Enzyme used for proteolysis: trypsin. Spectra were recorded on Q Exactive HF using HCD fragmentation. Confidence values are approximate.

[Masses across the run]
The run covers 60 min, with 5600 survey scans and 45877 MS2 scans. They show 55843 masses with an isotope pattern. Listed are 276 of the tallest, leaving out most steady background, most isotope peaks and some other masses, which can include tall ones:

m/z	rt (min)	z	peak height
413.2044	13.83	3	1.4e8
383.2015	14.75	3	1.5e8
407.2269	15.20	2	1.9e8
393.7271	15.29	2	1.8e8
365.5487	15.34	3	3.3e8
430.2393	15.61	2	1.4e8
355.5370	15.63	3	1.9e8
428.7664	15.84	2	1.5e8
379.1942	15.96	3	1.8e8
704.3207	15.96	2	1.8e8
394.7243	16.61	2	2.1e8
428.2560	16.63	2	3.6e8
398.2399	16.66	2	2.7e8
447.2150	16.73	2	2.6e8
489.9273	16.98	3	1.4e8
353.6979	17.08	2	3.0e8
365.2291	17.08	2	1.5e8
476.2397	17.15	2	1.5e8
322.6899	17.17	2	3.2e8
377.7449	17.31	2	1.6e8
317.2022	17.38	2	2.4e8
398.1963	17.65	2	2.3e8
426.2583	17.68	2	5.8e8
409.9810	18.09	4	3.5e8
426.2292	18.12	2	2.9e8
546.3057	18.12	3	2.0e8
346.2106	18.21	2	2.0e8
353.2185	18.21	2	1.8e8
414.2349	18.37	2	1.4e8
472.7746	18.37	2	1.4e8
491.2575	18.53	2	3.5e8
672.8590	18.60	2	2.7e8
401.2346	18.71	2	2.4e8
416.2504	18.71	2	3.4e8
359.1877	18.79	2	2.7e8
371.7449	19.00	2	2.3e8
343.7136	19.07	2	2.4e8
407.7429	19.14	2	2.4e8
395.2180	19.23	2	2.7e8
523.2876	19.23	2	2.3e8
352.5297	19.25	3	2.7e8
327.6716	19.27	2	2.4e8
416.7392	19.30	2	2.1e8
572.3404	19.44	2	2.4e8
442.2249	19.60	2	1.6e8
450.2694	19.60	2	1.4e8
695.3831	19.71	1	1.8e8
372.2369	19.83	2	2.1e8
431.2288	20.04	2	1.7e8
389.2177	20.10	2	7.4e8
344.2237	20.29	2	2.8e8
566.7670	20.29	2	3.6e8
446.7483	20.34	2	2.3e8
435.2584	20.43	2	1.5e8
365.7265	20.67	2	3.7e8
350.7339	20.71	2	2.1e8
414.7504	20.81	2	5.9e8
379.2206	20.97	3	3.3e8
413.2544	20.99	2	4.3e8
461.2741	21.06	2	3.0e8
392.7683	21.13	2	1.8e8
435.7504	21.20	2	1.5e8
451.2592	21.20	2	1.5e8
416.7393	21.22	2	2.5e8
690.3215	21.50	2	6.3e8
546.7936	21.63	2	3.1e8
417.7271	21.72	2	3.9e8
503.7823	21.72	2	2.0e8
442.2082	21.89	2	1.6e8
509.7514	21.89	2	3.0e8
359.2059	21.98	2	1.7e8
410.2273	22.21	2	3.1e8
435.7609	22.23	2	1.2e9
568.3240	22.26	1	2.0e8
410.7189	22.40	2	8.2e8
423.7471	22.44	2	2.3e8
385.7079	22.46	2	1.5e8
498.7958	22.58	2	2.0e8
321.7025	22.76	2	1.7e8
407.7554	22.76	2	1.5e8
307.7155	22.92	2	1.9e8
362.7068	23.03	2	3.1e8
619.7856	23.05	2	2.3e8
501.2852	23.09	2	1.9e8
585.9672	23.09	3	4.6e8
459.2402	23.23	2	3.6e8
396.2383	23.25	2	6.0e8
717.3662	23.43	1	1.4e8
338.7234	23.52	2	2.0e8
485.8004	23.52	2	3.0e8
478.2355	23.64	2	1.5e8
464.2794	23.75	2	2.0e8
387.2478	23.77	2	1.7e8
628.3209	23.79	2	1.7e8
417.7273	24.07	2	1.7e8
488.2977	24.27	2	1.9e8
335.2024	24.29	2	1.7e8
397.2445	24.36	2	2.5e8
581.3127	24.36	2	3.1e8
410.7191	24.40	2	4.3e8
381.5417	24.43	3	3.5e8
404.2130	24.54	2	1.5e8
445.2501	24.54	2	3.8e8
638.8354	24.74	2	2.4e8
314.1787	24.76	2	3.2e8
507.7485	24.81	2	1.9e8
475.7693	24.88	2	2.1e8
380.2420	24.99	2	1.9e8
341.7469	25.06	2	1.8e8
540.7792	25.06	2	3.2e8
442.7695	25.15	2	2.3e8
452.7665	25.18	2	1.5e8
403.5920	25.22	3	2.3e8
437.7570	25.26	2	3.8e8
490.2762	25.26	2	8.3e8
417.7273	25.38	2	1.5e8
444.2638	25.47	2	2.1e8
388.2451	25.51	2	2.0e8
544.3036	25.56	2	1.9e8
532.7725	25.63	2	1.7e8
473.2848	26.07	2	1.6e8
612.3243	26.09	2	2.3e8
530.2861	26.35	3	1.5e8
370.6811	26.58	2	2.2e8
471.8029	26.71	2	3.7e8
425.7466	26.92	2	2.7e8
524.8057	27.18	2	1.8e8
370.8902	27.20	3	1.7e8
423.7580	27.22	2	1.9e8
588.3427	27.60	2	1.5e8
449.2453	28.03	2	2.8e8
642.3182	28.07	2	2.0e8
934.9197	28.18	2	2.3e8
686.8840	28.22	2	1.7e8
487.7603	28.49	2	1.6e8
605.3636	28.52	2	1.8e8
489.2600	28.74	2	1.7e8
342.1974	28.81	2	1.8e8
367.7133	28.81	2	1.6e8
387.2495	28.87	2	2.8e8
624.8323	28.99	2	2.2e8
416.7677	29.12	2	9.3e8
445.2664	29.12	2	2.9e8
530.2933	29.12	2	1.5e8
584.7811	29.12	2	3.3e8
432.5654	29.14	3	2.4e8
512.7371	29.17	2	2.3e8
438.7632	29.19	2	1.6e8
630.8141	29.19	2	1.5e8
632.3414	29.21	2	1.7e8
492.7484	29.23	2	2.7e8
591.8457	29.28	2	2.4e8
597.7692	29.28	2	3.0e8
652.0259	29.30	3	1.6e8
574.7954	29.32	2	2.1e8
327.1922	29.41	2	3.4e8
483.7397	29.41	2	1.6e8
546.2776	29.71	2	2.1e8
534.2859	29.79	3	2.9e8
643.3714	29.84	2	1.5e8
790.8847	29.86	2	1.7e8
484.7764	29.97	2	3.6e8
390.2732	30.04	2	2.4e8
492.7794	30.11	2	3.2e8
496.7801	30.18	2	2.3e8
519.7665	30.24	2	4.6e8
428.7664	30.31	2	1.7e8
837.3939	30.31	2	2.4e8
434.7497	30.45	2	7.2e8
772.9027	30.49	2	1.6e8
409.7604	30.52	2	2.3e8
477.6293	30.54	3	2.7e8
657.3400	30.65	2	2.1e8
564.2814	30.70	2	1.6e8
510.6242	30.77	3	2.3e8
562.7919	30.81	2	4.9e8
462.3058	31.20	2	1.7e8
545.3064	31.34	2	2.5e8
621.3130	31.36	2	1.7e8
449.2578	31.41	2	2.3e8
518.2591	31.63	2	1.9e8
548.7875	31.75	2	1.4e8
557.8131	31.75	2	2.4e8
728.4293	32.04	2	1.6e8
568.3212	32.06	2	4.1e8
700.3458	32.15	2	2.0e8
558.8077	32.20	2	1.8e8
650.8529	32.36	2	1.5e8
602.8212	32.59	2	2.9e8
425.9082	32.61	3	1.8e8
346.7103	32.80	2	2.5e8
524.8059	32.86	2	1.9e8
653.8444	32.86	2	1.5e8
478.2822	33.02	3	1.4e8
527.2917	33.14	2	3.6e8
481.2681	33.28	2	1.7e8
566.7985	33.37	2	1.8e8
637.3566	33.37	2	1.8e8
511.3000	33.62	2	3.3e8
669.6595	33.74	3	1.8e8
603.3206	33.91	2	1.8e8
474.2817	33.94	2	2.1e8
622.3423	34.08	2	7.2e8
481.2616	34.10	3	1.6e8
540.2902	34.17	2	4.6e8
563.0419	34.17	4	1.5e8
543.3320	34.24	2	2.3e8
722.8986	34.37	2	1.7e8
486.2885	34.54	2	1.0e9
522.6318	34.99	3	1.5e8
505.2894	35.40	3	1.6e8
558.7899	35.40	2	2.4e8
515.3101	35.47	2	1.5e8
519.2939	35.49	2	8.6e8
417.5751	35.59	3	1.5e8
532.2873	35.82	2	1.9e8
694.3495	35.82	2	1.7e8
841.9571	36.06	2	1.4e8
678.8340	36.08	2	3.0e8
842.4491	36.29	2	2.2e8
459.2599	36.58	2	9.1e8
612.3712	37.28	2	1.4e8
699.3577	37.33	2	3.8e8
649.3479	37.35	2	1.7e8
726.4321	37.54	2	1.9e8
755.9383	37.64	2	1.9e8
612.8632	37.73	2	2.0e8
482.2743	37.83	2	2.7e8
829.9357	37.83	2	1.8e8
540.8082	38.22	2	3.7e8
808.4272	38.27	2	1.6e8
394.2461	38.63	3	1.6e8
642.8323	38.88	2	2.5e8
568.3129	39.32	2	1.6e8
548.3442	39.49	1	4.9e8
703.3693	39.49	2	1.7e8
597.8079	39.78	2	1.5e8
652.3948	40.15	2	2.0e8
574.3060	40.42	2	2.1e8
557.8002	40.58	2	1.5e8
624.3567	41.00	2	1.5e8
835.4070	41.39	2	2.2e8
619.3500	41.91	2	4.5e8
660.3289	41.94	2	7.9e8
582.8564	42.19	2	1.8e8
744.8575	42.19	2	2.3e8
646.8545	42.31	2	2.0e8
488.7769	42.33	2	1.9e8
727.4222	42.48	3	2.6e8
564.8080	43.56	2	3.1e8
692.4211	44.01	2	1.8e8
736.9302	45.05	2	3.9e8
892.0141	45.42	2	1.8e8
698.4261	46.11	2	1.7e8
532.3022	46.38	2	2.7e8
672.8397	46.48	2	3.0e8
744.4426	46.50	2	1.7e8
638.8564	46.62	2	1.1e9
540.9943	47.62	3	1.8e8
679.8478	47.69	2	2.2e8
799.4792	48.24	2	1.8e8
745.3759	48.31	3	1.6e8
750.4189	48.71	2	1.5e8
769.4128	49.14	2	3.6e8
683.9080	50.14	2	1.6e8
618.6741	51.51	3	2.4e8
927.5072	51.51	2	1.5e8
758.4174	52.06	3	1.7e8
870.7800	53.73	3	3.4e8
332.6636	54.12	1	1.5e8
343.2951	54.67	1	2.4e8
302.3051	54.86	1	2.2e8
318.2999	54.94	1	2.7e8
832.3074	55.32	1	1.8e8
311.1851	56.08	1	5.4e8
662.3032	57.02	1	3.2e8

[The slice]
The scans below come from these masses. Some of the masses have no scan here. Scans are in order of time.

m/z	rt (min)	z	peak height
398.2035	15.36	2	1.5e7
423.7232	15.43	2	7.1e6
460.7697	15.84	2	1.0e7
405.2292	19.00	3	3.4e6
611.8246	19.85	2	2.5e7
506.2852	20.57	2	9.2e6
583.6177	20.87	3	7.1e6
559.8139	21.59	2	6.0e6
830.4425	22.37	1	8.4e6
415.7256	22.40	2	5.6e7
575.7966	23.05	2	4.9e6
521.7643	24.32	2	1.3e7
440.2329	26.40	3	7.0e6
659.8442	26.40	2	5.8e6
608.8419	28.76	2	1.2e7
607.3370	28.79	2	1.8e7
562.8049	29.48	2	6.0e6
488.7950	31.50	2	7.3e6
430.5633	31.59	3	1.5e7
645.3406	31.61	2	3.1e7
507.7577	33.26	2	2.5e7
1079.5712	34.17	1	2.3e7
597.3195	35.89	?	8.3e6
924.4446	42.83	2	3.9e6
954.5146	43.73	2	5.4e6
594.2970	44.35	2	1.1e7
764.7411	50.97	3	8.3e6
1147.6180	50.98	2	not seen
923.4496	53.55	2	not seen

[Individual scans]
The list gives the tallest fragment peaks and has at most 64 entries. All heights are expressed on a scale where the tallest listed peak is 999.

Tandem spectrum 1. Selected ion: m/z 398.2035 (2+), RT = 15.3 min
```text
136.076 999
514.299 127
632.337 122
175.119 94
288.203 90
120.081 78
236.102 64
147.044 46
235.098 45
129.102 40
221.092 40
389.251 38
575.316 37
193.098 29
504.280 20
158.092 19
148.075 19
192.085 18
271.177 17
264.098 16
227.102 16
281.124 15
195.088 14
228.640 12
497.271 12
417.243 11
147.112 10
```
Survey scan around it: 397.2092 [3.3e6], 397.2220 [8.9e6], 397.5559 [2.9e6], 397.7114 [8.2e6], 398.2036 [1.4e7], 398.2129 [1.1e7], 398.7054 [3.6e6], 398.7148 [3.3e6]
Match: YGADTLR (secure)
Marked peaks: 175.12 (y1), 288.20 (y2), 389.25 (y3), 504.28 (y4), 575.32 (y5), 632.34 (y6), 221.09 (b2), 158.09 (y1-NH3), 271.18 (y2-NH3), 193.10 (a2), 136.08 (Y immonium)

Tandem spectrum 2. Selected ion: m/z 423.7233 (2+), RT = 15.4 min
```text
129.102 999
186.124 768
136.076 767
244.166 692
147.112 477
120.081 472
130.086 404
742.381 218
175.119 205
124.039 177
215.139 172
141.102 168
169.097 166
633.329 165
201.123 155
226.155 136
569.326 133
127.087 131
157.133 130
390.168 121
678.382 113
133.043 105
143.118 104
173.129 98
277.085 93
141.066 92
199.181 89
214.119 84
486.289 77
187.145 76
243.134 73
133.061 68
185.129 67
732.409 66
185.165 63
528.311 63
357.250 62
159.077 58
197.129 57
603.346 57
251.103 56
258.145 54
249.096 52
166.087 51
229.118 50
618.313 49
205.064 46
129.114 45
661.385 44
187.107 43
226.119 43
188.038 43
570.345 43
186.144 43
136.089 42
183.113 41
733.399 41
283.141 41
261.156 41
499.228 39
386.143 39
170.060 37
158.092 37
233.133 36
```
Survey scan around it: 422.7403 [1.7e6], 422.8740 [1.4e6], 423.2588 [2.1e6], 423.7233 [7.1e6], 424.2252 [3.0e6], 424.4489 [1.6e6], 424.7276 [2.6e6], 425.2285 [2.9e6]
Match: NVM(ox)ELPK (secure)
Marked peaks: 147.11 (y1), 244.17 (y2), 357.25 (y3), 486.29 (y4), 633.33 (y5), 214.12 (b2), 129.10 (y1-H2O), 130.09 (y1-NH3), 226.16 (y2-H2O), 569.33 (y5-CH4SO), 186.12 (a2), 390.17 (M(ox)EL internal)

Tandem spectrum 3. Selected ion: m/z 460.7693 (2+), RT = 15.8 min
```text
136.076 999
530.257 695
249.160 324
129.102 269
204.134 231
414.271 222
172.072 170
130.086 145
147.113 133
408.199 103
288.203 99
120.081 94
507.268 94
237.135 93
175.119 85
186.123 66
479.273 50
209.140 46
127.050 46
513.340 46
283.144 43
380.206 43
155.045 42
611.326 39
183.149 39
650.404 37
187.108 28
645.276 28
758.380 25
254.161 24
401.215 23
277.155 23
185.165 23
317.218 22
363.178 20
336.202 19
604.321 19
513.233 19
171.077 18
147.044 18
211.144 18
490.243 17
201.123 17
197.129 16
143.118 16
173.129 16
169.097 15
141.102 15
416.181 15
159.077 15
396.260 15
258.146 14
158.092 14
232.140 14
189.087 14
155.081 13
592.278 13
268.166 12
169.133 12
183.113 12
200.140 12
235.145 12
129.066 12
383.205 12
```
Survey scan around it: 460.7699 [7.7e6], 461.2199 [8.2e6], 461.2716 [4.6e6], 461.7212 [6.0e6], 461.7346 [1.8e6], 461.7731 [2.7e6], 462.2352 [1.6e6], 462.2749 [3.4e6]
Match: GNVHVPIGK (secure)
Marked peaks: 147.11 (y1), 204.13 (y2), 317.22 (y3), 414.27 (y4), 513.34 (y5), 650.40 (y6), 172.07 (b2), 408.20 (b4), 507.27 (b5), 604.32 (b6), 129.10 (y1-H2O), 130.09 (y1-NH3), 186.12 (y2-H2O), 187.11 (y2-NH3), 396.26 (y4-H2O), 155.05 (b2-NH3), 490.24 (b5-NH3), 380.21 (a4), 479.27 (a5), 268.17 (PIG internal), 336.20 (VHV internal)

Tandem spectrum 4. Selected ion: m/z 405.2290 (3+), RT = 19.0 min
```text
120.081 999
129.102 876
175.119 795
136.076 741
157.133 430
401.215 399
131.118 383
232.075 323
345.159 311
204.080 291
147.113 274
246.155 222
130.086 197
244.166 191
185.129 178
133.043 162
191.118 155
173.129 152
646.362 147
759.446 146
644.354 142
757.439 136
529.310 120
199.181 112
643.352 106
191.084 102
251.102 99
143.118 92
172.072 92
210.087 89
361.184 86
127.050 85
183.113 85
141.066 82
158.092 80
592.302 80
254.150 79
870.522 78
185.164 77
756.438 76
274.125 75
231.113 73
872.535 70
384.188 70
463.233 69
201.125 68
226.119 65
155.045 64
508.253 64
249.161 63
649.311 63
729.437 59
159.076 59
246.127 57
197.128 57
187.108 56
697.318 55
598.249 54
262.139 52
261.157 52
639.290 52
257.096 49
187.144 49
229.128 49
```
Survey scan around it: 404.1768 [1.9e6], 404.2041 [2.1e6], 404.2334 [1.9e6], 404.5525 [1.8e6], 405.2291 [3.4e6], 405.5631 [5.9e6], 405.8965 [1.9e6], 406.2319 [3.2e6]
Match: LC(cam)ALLNKPER (secure)
Marked peaks: 175.12 (y1), 401.22 (y3), 529.31 (y4), 643.35 (y5), 756.44 (y6), 274.13 (b2), 345.16 (b3), 158.09 (y1-NH3), 384.19 (y3-NH3), 246.13 (a2), 133.04 (C(cam) immonium)

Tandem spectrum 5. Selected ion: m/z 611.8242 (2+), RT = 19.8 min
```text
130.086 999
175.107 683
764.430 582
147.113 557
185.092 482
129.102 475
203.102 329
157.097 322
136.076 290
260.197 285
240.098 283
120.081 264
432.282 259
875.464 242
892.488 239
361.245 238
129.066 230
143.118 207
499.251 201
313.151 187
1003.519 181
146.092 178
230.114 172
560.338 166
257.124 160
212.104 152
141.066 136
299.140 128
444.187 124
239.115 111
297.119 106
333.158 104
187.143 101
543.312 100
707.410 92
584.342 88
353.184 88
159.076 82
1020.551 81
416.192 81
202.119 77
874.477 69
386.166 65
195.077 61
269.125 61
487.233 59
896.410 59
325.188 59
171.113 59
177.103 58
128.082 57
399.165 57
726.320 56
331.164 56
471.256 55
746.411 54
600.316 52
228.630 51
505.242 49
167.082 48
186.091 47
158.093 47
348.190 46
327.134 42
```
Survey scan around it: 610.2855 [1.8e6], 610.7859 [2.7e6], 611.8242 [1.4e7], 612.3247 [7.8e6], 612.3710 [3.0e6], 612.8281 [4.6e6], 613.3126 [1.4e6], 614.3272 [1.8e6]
Match: TTQQGFQATLK (secure)
Marked peaks: 147.11 (y1), 260.20 (y2), 361.25 (y3), 432.28 (y4), 560.34 (y5), 707.41 (y6), 764.43 (y7), 892.49 (y8), 1020.55 (y9), 203.10 (b2), 331.16 (b3), 129.10 (y1-H2O), 130.09 (y1-NH3), 543.31 (y5-NH3), 874.48 (y8-H2O), 875.46 (y8-NH3), 1003.52 (y9-NH3), 185.09 (b2-H2O), 313.15 (b3-H2O), 175.11 (a2), 202.12 (TQ-CO internal), 212.10 (TQ-H2O internal), 230.11 (TQ internal), 257.12 (QQ internal), 333.16 (QGF internal), 120.08 (F immonium)

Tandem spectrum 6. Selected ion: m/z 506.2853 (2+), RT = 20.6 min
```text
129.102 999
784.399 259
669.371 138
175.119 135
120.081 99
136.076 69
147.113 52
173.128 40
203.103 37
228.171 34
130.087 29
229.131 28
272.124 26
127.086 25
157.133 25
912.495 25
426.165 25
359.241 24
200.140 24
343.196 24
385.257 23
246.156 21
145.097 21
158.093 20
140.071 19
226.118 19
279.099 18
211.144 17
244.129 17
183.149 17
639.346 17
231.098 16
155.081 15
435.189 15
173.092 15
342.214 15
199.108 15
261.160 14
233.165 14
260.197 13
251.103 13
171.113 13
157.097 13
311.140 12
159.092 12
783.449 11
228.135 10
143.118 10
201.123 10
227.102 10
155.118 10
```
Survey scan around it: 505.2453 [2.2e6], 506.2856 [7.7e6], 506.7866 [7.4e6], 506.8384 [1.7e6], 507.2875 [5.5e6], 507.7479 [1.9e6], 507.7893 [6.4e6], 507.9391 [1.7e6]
Match: VKDYFIAR (secure)
Marked peaks: 175.12 (y1), 246.16 (y2), 359.24 (y3), 669.37 (y5), 784.40 (y6), 912.50 (y7), 228.17 (b2), 343.20 (b3), 158.09 (y1-NH3), 229.13 (y2-NH3), 342.21 (y3-NH3), 211.14 (b2-NH3), 426.17 (DYF internal), 120.08 (F immonium), 136.08 (Y immonium)

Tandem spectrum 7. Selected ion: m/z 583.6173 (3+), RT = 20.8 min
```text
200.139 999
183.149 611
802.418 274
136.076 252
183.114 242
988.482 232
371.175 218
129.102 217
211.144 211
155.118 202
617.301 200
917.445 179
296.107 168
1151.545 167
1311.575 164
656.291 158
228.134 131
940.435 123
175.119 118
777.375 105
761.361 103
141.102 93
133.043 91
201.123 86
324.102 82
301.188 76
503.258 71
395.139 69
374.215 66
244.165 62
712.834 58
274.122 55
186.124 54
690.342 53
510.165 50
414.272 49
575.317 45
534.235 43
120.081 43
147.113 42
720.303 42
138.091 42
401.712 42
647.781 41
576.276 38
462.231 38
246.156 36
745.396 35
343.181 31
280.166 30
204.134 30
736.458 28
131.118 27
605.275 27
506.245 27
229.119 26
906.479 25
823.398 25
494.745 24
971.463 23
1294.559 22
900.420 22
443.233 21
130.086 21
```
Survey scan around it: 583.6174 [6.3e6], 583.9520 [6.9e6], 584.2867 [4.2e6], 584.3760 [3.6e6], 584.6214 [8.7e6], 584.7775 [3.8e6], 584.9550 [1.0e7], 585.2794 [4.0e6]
Match: NLPIC(cam)YADGKNEQAR (secure)
Marked peaks: 175.12 (y1), 246.16 (y2), 374.22 (y3), 503.26 (y4), 617.30 (y5), 745.40 (y6), 802.42 (y7), 401.71 (y7^2), 917.45 (y8), 988.48 (y9), 494.75 (y9^2), 1151.55 (y10), 576.28 (y10^2), 1311.58 (y11), 656.29 (y11^2), 712.83 (y12^2), 228.13 (b2), 761.36 (b6), 900.42 (y8-NH3), 971.46 (y9-NH3), 1294.56 (y11-NH3), 647.78 (y11-NH3^2), 200.14 (a2), 183.15 (LP-CO internal), 186.12 (GK internal), 211.14 (LP internal), 274.12 (IC(cam) internal), 296.11 (C(cam)Y-CO internal), 324.10 (C(cam)Y internal), 371.18 (PIC(cam) internal), 395.14 (C(cam)YA internal), 510.17 (C(cam)YAD internal), 534.24 (PIC(cam)Y internal), 605.28 (PIC(cam)YA internal), 720.30 (PIC(cam)YAD internal), 133.04 (C(cam) immonium), 136.08 (Y immonium)

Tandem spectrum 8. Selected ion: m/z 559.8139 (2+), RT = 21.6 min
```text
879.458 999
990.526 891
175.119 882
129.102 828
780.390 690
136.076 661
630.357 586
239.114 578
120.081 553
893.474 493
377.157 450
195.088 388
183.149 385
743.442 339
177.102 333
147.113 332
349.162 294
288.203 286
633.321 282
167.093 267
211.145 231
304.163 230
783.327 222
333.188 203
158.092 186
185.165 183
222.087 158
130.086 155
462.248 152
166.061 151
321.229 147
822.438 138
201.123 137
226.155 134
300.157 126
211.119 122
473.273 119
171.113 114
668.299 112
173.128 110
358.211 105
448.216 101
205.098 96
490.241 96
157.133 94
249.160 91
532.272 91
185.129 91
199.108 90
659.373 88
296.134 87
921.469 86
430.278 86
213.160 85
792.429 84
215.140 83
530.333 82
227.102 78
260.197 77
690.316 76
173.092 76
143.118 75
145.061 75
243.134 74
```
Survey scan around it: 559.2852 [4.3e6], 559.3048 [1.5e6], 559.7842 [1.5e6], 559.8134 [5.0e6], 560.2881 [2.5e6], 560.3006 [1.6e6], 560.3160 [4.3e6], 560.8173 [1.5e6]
Match: KPLFTVEER (secure)
Marked peaks: 175.12 (y1), 304.16 (y2), 532.27 (y4), 633.32 (y5), 780.39 (y6), 893.47 (y7), 990.53 (y8), 226.16 (b2), 158.09 (y1-NH3), 321.23 (b3-H2O), 358.21 (PLF internal), 120.08 (F immonium)

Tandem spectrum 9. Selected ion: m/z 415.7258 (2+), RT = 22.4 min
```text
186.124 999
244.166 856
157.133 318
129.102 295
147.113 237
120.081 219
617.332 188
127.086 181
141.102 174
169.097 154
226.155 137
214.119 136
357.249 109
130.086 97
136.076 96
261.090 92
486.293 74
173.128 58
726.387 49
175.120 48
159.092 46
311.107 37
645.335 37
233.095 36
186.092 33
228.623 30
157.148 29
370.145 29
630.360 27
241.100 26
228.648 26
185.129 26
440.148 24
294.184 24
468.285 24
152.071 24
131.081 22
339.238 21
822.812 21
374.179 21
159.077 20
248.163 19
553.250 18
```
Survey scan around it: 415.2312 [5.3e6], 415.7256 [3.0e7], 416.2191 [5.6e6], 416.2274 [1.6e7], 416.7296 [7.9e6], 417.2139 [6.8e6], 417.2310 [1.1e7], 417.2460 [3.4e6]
Relative to scan 2, the neutral mass is about 16.00 Da lighter. Shared peaks include that scan's b2, y1, y2, y3 and y4. Shifted by that mass: that scan's y5 to 617.33.
Match: NVMELPK (secure)
Marked peaks: 147.11 (y1), 244.17 (y2), 357.25 (y3), 486.29 (y4), 617.33 (y5), 214.12 (b2), 129.10 (y1-H2O), 130.09 (y1-NH3), 226.16 (y2-H2O), 339.24 (y3-H2O), 468.29 (y4-H2O), 186.12 (a2), 233.10 (ME-CO internal), 261.09 (ME internal)

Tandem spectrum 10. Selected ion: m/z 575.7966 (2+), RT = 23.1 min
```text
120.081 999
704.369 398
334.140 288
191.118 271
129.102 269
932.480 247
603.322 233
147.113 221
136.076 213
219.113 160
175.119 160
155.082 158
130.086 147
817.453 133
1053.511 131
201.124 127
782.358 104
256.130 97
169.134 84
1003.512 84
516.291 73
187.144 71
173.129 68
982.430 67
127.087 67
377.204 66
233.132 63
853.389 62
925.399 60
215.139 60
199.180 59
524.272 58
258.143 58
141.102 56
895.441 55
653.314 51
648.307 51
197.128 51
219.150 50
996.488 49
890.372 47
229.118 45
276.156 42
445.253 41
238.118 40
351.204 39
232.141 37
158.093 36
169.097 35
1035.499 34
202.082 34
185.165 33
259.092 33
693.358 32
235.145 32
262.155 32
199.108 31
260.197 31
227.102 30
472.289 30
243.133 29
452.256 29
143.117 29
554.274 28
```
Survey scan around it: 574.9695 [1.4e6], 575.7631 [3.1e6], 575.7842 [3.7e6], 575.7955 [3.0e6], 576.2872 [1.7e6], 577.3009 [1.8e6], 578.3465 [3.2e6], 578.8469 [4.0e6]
Match: FADLTSANVGR (secure)
Marked peaks: 175.12 (y1), 232.14 (y2), 445.25 (y4), 516.29 (y5), 603.32 (y6), 704.37 (y7), 817.45 (y8), 932.48 (y9), 1003.51 (y10), 219.11 (b2), 334.14 (b3), 158.09 (y1-NH3), 191.12 (a2), 187.14 (LT-CO internal), 197.13 (LT-H2O internal), 201.12 (DL-CO internal), 215.14 (LT internal), 229.12 (DL internal), 120.08 (F immonium)

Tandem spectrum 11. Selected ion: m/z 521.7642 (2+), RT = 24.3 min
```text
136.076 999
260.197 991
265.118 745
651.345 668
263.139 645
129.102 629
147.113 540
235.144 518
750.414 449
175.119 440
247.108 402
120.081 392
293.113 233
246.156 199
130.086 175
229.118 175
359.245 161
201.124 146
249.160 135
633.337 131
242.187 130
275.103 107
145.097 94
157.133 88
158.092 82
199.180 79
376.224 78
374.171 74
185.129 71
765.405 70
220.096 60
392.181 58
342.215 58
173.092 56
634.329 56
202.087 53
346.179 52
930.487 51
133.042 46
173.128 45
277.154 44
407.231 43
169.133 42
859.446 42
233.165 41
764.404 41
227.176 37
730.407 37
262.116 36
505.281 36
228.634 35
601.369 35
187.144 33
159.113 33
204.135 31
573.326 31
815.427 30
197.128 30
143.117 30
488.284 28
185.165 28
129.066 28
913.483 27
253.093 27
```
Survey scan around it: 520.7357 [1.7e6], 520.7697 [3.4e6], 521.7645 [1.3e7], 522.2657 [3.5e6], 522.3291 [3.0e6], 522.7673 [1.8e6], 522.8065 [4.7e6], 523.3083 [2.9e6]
Match: EYVEYLAR (secure)
Marked peaks: 175.12 (y1), 246.16 (y2), 651.35 (y5), 750.41 (y6), 913.48 (y7), 293.11 (b2), 392.18 (b3), 158.09 (y1-NH3), 342.22 (y3-NH3), 505.28 (y4-NH3), 633.34 (y5-H2O), 275.10 (b2-H2O), 374.17 (b3-H2O), 265.12 (a2), 157.13 (LA-CO internal), 185.13 (LA internal), 201.12 (VE-CO internal), 229.12 (VE internal), 235.14 (YV-CO internal), 249.16 (YL-CO internal), 263.14 (YV internal), 277.15 (YL internal), 136.08 (Y immonium)

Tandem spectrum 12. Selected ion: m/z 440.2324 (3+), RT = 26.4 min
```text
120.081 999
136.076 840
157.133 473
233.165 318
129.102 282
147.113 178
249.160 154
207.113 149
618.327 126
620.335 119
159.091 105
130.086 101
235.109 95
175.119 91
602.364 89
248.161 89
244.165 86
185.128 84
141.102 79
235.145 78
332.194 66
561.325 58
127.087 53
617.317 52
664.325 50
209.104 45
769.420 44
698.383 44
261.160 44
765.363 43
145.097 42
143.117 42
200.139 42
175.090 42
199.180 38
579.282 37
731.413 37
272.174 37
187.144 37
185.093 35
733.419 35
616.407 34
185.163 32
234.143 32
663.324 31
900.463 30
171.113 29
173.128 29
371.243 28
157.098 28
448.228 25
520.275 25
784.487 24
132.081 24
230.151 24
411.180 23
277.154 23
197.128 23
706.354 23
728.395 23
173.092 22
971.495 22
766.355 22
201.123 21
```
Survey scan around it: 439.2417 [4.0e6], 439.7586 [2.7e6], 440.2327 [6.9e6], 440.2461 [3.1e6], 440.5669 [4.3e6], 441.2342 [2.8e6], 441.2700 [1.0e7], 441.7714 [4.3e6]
Match: ALYAMAHALETK (secure)
Marked peaks: 147.11 (y1), 248.16 (y2), 561.33 (y5), 698.38 (y6), 769.42 (y7), 900.46 (y8), 971.50 (y9), 185.13 (b2), 129.10 (y1-H2O), 130.09 (y1-NH3), 230.15 (y2-H2O), 157.13 (a2), 411.18 (AMAH internal), 136.08 (Y immonium)

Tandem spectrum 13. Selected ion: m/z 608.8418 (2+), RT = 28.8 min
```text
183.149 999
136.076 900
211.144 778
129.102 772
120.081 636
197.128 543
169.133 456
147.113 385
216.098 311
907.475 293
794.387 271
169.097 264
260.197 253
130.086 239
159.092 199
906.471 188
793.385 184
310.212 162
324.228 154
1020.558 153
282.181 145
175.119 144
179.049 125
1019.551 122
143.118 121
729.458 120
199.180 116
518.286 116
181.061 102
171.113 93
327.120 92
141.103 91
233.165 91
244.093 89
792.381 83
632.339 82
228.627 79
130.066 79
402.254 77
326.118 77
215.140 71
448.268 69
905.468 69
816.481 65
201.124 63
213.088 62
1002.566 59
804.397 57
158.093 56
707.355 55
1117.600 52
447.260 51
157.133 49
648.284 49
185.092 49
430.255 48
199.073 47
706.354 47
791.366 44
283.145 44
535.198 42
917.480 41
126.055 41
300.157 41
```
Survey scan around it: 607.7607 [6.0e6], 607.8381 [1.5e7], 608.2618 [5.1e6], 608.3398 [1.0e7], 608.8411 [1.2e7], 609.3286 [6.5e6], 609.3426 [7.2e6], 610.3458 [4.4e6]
Match: VPLLSADEEIK with an M+3 precursor (secure)
Marked peaks: 147.11 (y1), 260.20 (y2), 518.29 (y4), 197.13 (b2), 310.21 (b3), 129.10 (y1-H2O), 130.09 (y1-NH3), 169.13 (a2)

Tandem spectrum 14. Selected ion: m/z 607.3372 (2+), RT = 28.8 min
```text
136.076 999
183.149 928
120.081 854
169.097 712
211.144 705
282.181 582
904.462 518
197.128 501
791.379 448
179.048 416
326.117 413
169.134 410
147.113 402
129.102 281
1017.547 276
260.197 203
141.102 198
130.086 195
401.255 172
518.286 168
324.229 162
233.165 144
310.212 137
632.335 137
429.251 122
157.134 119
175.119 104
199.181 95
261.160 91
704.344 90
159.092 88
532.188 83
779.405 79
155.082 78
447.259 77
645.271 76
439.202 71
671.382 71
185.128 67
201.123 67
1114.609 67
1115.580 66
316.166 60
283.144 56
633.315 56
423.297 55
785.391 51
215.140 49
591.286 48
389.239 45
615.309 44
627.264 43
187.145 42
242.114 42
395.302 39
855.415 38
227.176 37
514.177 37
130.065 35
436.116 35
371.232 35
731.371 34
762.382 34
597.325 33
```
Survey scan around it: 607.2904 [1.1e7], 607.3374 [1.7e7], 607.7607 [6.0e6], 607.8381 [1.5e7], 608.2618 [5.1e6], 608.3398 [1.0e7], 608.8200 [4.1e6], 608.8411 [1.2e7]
Match: VPLLSADEEIK (secure)
Marked peaks: 147.11 (y1), 260.20 (y2), 389.24 (y3), 518.29 (y4), 633.32 (y5), 704.34 (y6), 791.38 (y7), 904.46 (y8), 1017.55 (y9), 1114.61 (y10), 197.13 (b2), 310.21 (b3), 423.30 (b4), 129.10 (y1-H2O), 130.09 (y1-NH3), 371.23 (y3-H2O), 169.13 (a2), 395.30 (a4), 324.23 (PLL internal), 597.33 (PLLSAD internal)

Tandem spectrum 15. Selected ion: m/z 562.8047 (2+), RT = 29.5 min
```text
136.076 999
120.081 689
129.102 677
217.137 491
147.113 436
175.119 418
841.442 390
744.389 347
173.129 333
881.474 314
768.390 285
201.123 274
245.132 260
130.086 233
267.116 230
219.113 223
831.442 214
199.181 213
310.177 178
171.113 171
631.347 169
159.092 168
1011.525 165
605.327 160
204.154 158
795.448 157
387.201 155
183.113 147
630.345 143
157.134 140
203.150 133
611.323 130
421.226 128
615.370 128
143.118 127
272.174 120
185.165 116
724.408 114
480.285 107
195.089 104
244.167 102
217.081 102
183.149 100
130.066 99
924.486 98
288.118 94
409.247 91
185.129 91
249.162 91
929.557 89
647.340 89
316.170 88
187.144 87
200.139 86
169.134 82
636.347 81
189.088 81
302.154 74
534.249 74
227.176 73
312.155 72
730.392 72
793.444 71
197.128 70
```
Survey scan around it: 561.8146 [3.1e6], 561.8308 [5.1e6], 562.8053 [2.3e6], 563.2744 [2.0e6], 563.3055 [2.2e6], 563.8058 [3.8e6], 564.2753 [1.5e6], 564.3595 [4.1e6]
Match: LSEALMAVYK (secure)
Marked peaks: 147.11 (y1), 310.18 (y2), 409.25 (y3), 480.29 (y4), 611.32 (y5), 724.41 (y6), 795.45 (y7), 924.49 (y8), 1011.53 (y9), 201.12 (b2), 129.10 (y1-H2O), 130.09 (y1-NH3), 183.11 (b2-H2O), 312.16 (b3-H2O), 173.13 (a2), 288.12 (SEA internal), 302.15 (MAV internal), 316.17 (ALM internal), 136.08 (Y immonium)

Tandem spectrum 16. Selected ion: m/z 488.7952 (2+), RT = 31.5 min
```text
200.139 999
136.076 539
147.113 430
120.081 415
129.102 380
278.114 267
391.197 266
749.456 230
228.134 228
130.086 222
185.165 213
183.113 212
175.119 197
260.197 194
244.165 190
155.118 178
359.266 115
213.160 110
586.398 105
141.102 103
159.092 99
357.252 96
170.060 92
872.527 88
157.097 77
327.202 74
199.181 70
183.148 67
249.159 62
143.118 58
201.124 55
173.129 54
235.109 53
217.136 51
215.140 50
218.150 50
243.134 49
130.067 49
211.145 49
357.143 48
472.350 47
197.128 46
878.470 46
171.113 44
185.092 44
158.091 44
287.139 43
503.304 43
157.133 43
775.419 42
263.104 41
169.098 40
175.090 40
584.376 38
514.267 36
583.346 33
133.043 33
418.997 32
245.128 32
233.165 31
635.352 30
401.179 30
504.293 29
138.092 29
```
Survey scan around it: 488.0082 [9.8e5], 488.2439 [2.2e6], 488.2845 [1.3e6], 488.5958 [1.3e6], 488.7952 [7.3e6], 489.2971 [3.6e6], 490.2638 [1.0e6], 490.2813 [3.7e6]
Match: NLYNIVIK (secure)
Marked peaks: 147.11 (y1), 260.20 (y2), 359.27 (y3), 472.35 (y4), 586.40 (y5), 749.46 (y6), 228.13 (b2), 391.20 (b3), 129.10 (y1-H2O), 130.09 (y1-NH3), 200.14 (a2), 185.17 (IV-CO internal), 213.16 (IV internal), 278.11 (YN internal), 327.20 (NIV internal), 136.08 (Y immonium)

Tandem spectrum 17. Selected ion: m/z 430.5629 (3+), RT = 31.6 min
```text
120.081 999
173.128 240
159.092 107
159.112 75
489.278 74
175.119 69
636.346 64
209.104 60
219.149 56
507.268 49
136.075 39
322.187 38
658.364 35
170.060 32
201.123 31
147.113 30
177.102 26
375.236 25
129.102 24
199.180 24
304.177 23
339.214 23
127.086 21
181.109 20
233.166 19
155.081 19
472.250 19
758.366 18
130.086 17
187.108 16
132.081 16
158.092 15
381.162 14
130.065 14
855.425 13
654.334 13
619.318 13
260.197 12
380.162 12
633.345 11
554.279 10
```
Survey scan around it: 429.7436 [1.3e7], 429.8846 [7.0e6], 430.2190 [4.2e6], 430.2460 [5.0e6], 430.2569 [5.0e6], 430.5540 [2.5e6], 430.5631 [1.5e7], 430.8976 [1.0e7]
Match: HALQGFFNSLR (secure)
Marked peaks: 175.12 (y1), 375.24 (y3), 489.28 (y4), 636.35 (y5), 209.10 (b2), 322.19 (b3), 507.27 (b5), 654.33 (b6), 158.09 (y1-NH3), 472.25 (y4-NH3), 619.32 (y5-NH3), 304.18 (b3-H2O), 181.11 (a2), 173.13 (SL-CO internal), 201.12 (SL internal), 120.08 (F immonium)

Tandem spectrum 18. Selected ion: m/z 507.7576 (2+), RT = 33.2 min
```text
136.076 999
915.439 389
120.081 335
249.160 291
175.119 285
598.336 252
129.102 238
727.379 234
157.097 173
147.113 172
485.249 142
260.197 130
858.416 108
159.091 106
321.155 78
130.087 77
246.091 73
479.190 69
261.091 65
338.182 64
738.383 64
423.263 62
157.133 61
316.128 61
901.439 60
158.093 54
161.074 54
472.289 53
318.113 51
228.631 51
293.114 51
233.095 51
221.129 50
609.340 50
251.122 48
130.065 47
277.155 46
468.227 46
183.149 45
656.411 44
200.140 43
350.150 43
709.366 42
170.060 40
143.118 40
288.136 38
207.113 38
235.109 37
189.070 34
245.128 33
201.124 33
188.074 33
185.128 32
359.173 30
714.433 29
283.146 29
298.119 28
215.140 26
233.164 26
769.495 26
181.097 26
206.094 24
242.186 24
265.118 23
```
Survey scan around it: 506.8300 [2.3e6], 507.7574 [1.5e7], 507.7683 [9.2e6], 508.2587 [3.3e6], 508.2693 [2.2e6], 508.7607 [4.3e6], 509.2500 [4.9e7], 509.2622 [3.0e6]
Match: VGMELFYR (secure)
Marked peaks: 175.12 (y1), 338.18 (y2), 485.25 (y3), 598.34 (y4), 727.38 (y5), 858.42 (y6), 915.44 (y7), 157.10 (b2), 288.14 (b3), 158.09 (y1-NH3), 321.16 (y2-NH3), 468.23 (y3-NH3), 709.37 (y5-H2O), 129.10 (a2), 161.07 (GM-CO internal), 189.07 (GM internal), 233.10 (ME-CO internal), 261.09 (ME internal), 318.11 (GME internal), 120.08 (F immonium), 136.08 (Y immonium)

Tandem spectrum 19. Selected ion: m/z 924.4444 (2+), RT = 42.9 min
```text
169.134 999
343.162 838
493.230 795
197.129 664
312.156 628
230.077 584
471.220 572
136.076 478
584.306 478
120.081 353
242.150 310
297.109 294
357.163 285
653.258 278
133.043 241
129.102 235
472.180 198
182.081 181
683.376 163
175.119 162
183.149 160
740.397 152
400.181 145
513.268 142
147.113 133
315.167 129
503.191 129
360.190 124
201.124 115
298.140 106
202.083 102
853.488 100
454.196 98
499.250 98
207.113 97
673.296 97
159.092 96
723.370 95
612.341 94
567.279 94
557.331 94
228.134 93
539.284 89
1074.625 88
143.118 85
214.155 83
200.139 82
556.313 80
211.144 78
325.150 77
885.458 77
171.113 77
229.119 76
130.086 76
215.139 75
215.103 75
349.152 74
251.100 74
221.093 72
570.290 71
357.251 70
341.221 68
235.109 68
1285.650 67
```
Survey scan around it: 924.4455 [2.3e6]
Match: NDIQIVGINDLC(cam)PVDY (secure)
Marked peaks: 182.08 (y1), 297.11 (y2), 493.23 (y4), 653.26 (y5), 230.08 (b2), 343.16 (b3), 471.22 (b4), 584.31 (b5), 683.38 (b6), 740.40 (b7), 853.49 (b8), 325.15 (b3-H2O), 454.20 (b4-NH3), 567.28 (b5-NH3), 723.37 (b7-NH3), 202.08 (a2), 315.17 (a3), 556.31 (a5), 143.12 (GI-CO internal), 169.13 (PV-CO internal), 171.11 (GI internal), 197.13 (PV internal), 200.14 (IN-CO internal), 201.12 (DI-CO internal), 214.16 (IQ-CO internal), 215.10 (VD internal), 228.13 (IN internal), 229.12 (DI internal), 242.15 (IQ internal), 312.16 (PVD internal), 341.22 (QIV internal), 357.16 (C(cam)PV internal), 400.18 (GIND internal), 503.19 (NDLC(cam) internal), 133.04 (C(cam) immonium), 136.08 (Y immonium)

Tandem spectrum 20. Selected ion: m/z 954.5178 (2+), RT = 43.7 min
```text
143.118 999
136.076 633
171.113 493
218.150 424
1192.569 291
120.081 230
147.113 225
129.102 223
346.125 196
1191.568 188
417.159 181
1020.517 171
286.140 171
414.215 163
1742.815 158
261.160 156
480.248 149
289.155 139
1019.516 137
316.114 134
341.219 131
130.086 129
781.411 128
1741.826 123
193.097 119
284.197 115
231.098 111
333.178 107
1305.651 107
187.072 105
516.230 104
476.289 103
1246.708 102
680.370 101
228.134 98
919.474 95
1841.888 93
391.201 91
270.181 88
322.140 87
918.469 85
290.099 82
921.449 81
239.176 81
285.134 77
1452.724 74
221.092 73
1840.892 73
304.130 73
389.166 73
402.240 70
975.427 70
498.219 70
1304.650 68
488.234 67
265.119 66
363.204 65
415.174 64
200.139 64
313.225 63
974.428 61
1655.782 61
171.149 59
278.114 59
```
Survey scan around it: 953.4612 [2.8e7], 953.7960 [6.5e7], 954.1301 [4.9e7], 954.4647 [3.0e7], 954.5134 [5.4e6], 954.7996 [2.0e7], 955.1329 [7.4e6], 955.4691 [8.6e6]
Match: none found
Part of the spectrum fits: GILGYTEDAVVSSDFLGDTHTSIFDAK/3 at m/z 953.46, with 147.11 (y1), 171.11 (b2), 218.15 (y2), 284.20 (b3), 333.18 (y3), 341.22 (b4), 480.25 (y4), 781.41 (y7), 918.47 (y8), 1019.52 (y9), 1191.57 (y11), 1304.65 (y12)

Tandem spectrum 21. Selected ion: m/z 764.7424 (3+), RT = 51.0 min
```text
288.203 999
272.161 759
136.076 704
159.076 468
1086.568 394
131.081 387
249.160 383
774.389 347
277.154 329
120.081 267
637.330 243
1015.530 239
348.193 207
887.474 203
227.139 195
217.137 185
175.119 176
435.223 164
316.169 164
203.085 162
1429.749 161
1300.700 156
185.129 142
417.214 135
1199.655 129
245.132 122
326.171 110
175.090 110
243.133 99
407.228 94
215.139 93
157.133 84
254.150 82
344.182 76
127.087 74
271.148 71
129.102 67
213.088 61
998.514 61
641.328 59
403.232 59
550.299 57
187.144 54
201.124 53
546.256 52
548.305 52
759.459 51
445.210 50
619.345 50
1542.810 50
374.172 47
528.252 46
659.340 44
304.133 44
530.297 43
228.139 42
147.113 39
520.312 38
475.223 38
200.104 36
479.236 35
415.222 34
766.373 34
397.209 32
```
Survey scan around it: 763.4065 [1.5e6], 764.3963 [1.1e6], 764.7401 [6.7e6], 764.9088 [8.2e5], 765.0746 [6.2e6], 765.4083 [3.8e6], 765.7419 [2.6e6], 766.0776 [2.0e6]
Match: SALYLAMIETLAQLHSFDLR (secure)
Marked peaks: 175.12 (y1), 288.20 (y2), 403.23 (y3), 550.30 (y4), 637.33 (y5), 774.39 (y6), 887.47 (y7), 1015.53 (y8), 1086.57 (y9), 1199.66 (y10), 1300.70 (y11), 1429.75 (y12), 159.08 (b2), 272.16 (b3), 435.22 (b4), 548.31 (b5), 619.35 (b6), 998.51 (y8-NH3), 254.15 (b3-H2O), 417.21 (b4-H2O), 530.30 (b5-H2O), 131.08 (a2), 407.23 (a4), 520.31 (a5), 157.13 (AL-CO internal), 175.09 (AM-CO internal), 185.13 (AL internal), 187.14 (TL-CO internal), 200.10 (AQ internal), 203.09 (AM internal), 215.14 (TL internal), 217.14 (MI-CO internal), 243.13 (IE internal), 245.13 (MI internal), 249.16 (LY-CO internal), 277.15 (LY internal), 316.17 (LAM internal), 326.17 (IET-H2O internal), 344.18 (IET internal), 348.19 (ALY internal), 374.17 (MIE internal), 445.21 (AMIE internal), 475.22 (MIET internal), 479.24 (YLAM internal), 120.08 (F immonium), 136.08 (Y immonium)

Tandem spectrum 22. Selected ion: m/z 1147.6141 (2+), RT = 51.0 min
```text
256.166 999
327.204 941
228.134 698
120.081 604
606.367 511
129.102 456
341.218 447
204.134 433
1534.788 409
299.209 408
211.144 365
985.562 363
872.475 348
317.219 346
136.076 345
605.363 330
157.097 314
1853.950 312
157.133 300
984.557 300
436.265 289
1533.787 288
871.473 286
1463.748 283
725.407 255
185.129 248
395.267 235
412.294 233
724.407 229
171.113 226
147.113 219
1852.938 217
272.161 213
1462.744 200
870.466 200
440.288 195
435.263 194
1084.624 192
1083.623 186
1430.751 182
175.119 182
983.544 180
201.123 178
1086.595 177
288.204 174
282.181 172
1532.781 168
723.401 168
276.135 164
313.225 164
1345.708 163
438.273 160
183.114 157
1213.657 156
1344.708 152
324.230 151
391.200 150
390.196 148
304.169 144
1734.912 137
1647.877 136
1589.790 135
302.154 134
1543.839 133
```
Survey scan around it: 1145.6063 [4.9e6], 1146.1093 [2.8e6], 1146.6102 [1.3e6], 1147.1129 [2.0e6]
Match: unknown

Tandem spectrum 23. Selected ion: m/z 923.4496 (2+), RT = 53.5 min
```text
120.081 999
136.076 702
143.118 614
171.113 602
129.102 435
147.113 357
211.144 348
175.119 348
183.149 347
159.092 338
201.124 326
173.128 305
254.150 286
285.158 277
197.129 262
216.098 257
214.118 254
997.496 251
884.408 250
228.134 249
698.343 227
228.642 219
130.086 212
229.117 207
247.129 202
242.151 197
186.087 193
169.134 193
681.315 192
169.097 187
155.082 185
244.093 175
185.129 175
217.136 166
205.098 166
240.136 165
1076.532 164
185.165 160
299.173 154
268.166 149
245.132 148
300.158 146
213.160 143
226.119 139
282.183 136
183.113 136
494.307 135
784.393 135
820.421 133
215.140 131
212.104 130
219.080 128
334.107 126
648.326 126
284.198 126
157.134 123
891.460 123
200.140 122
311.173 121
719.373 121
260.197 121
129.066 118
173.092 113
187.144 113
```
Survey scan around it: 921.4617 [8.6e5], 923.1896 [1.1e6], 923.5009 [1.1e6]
Match: VNAADNIADIVSDMLGLD (probable)
Marked peaks: 247.13 (y2), 214.12 (b2), 285.16 (b3), 698.34 (b7), 884.41 (b9), 997.50 (b10), 229.12 (y2-H2O), 681.32 (b7-NH3)

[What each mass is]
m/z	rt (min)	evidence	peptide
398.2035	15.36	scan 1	YGADTLR
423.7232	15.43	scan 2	NVM(ox)ELPK
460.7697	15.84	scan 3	GNVHVPIGK
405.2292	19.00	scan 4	LC(cam)ALLNKPER
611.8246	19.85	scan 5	TTQQGFQATLK
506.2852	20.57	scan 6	VKDYFIAR
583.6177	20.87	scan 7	NLPIC(cam)YADGKNEQAR
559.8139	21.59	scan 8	KPLFTVEER
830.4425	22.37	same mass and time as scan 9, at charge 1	NVMELPK
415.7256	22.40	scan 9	NVMELPK
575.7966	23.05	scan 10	FADLTSANVGR
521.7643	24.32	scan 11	EYVEYLAR
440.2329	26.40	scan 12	ALYAMAHALETK
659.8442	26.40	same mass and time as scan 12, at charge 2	ALYAMAHALETK
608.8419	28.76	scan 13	VPLLSADEEIK with an M+3 precursor
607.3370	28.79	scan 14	VPLLSADEEIK
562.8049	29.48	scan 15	LSEALMAVYK
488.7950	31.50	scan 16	NLYNIVIK
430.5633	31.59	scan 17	HALQGFFNSLR
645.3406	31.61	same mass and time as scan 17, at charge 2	HALQGFFNSLR
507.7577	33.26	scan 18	VGMELFYR
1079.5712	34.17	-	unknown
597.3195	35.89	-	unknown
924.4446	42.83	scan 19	NDIQIVGINDLC(cam)PVDY
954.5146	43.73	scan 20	unknown
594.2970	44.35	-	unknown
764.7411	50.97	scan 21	SALYLAMIETLAQLHSFDLR
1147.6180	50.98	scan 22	unknown
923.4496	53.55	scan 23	VNAADNIADIVSDMLGLD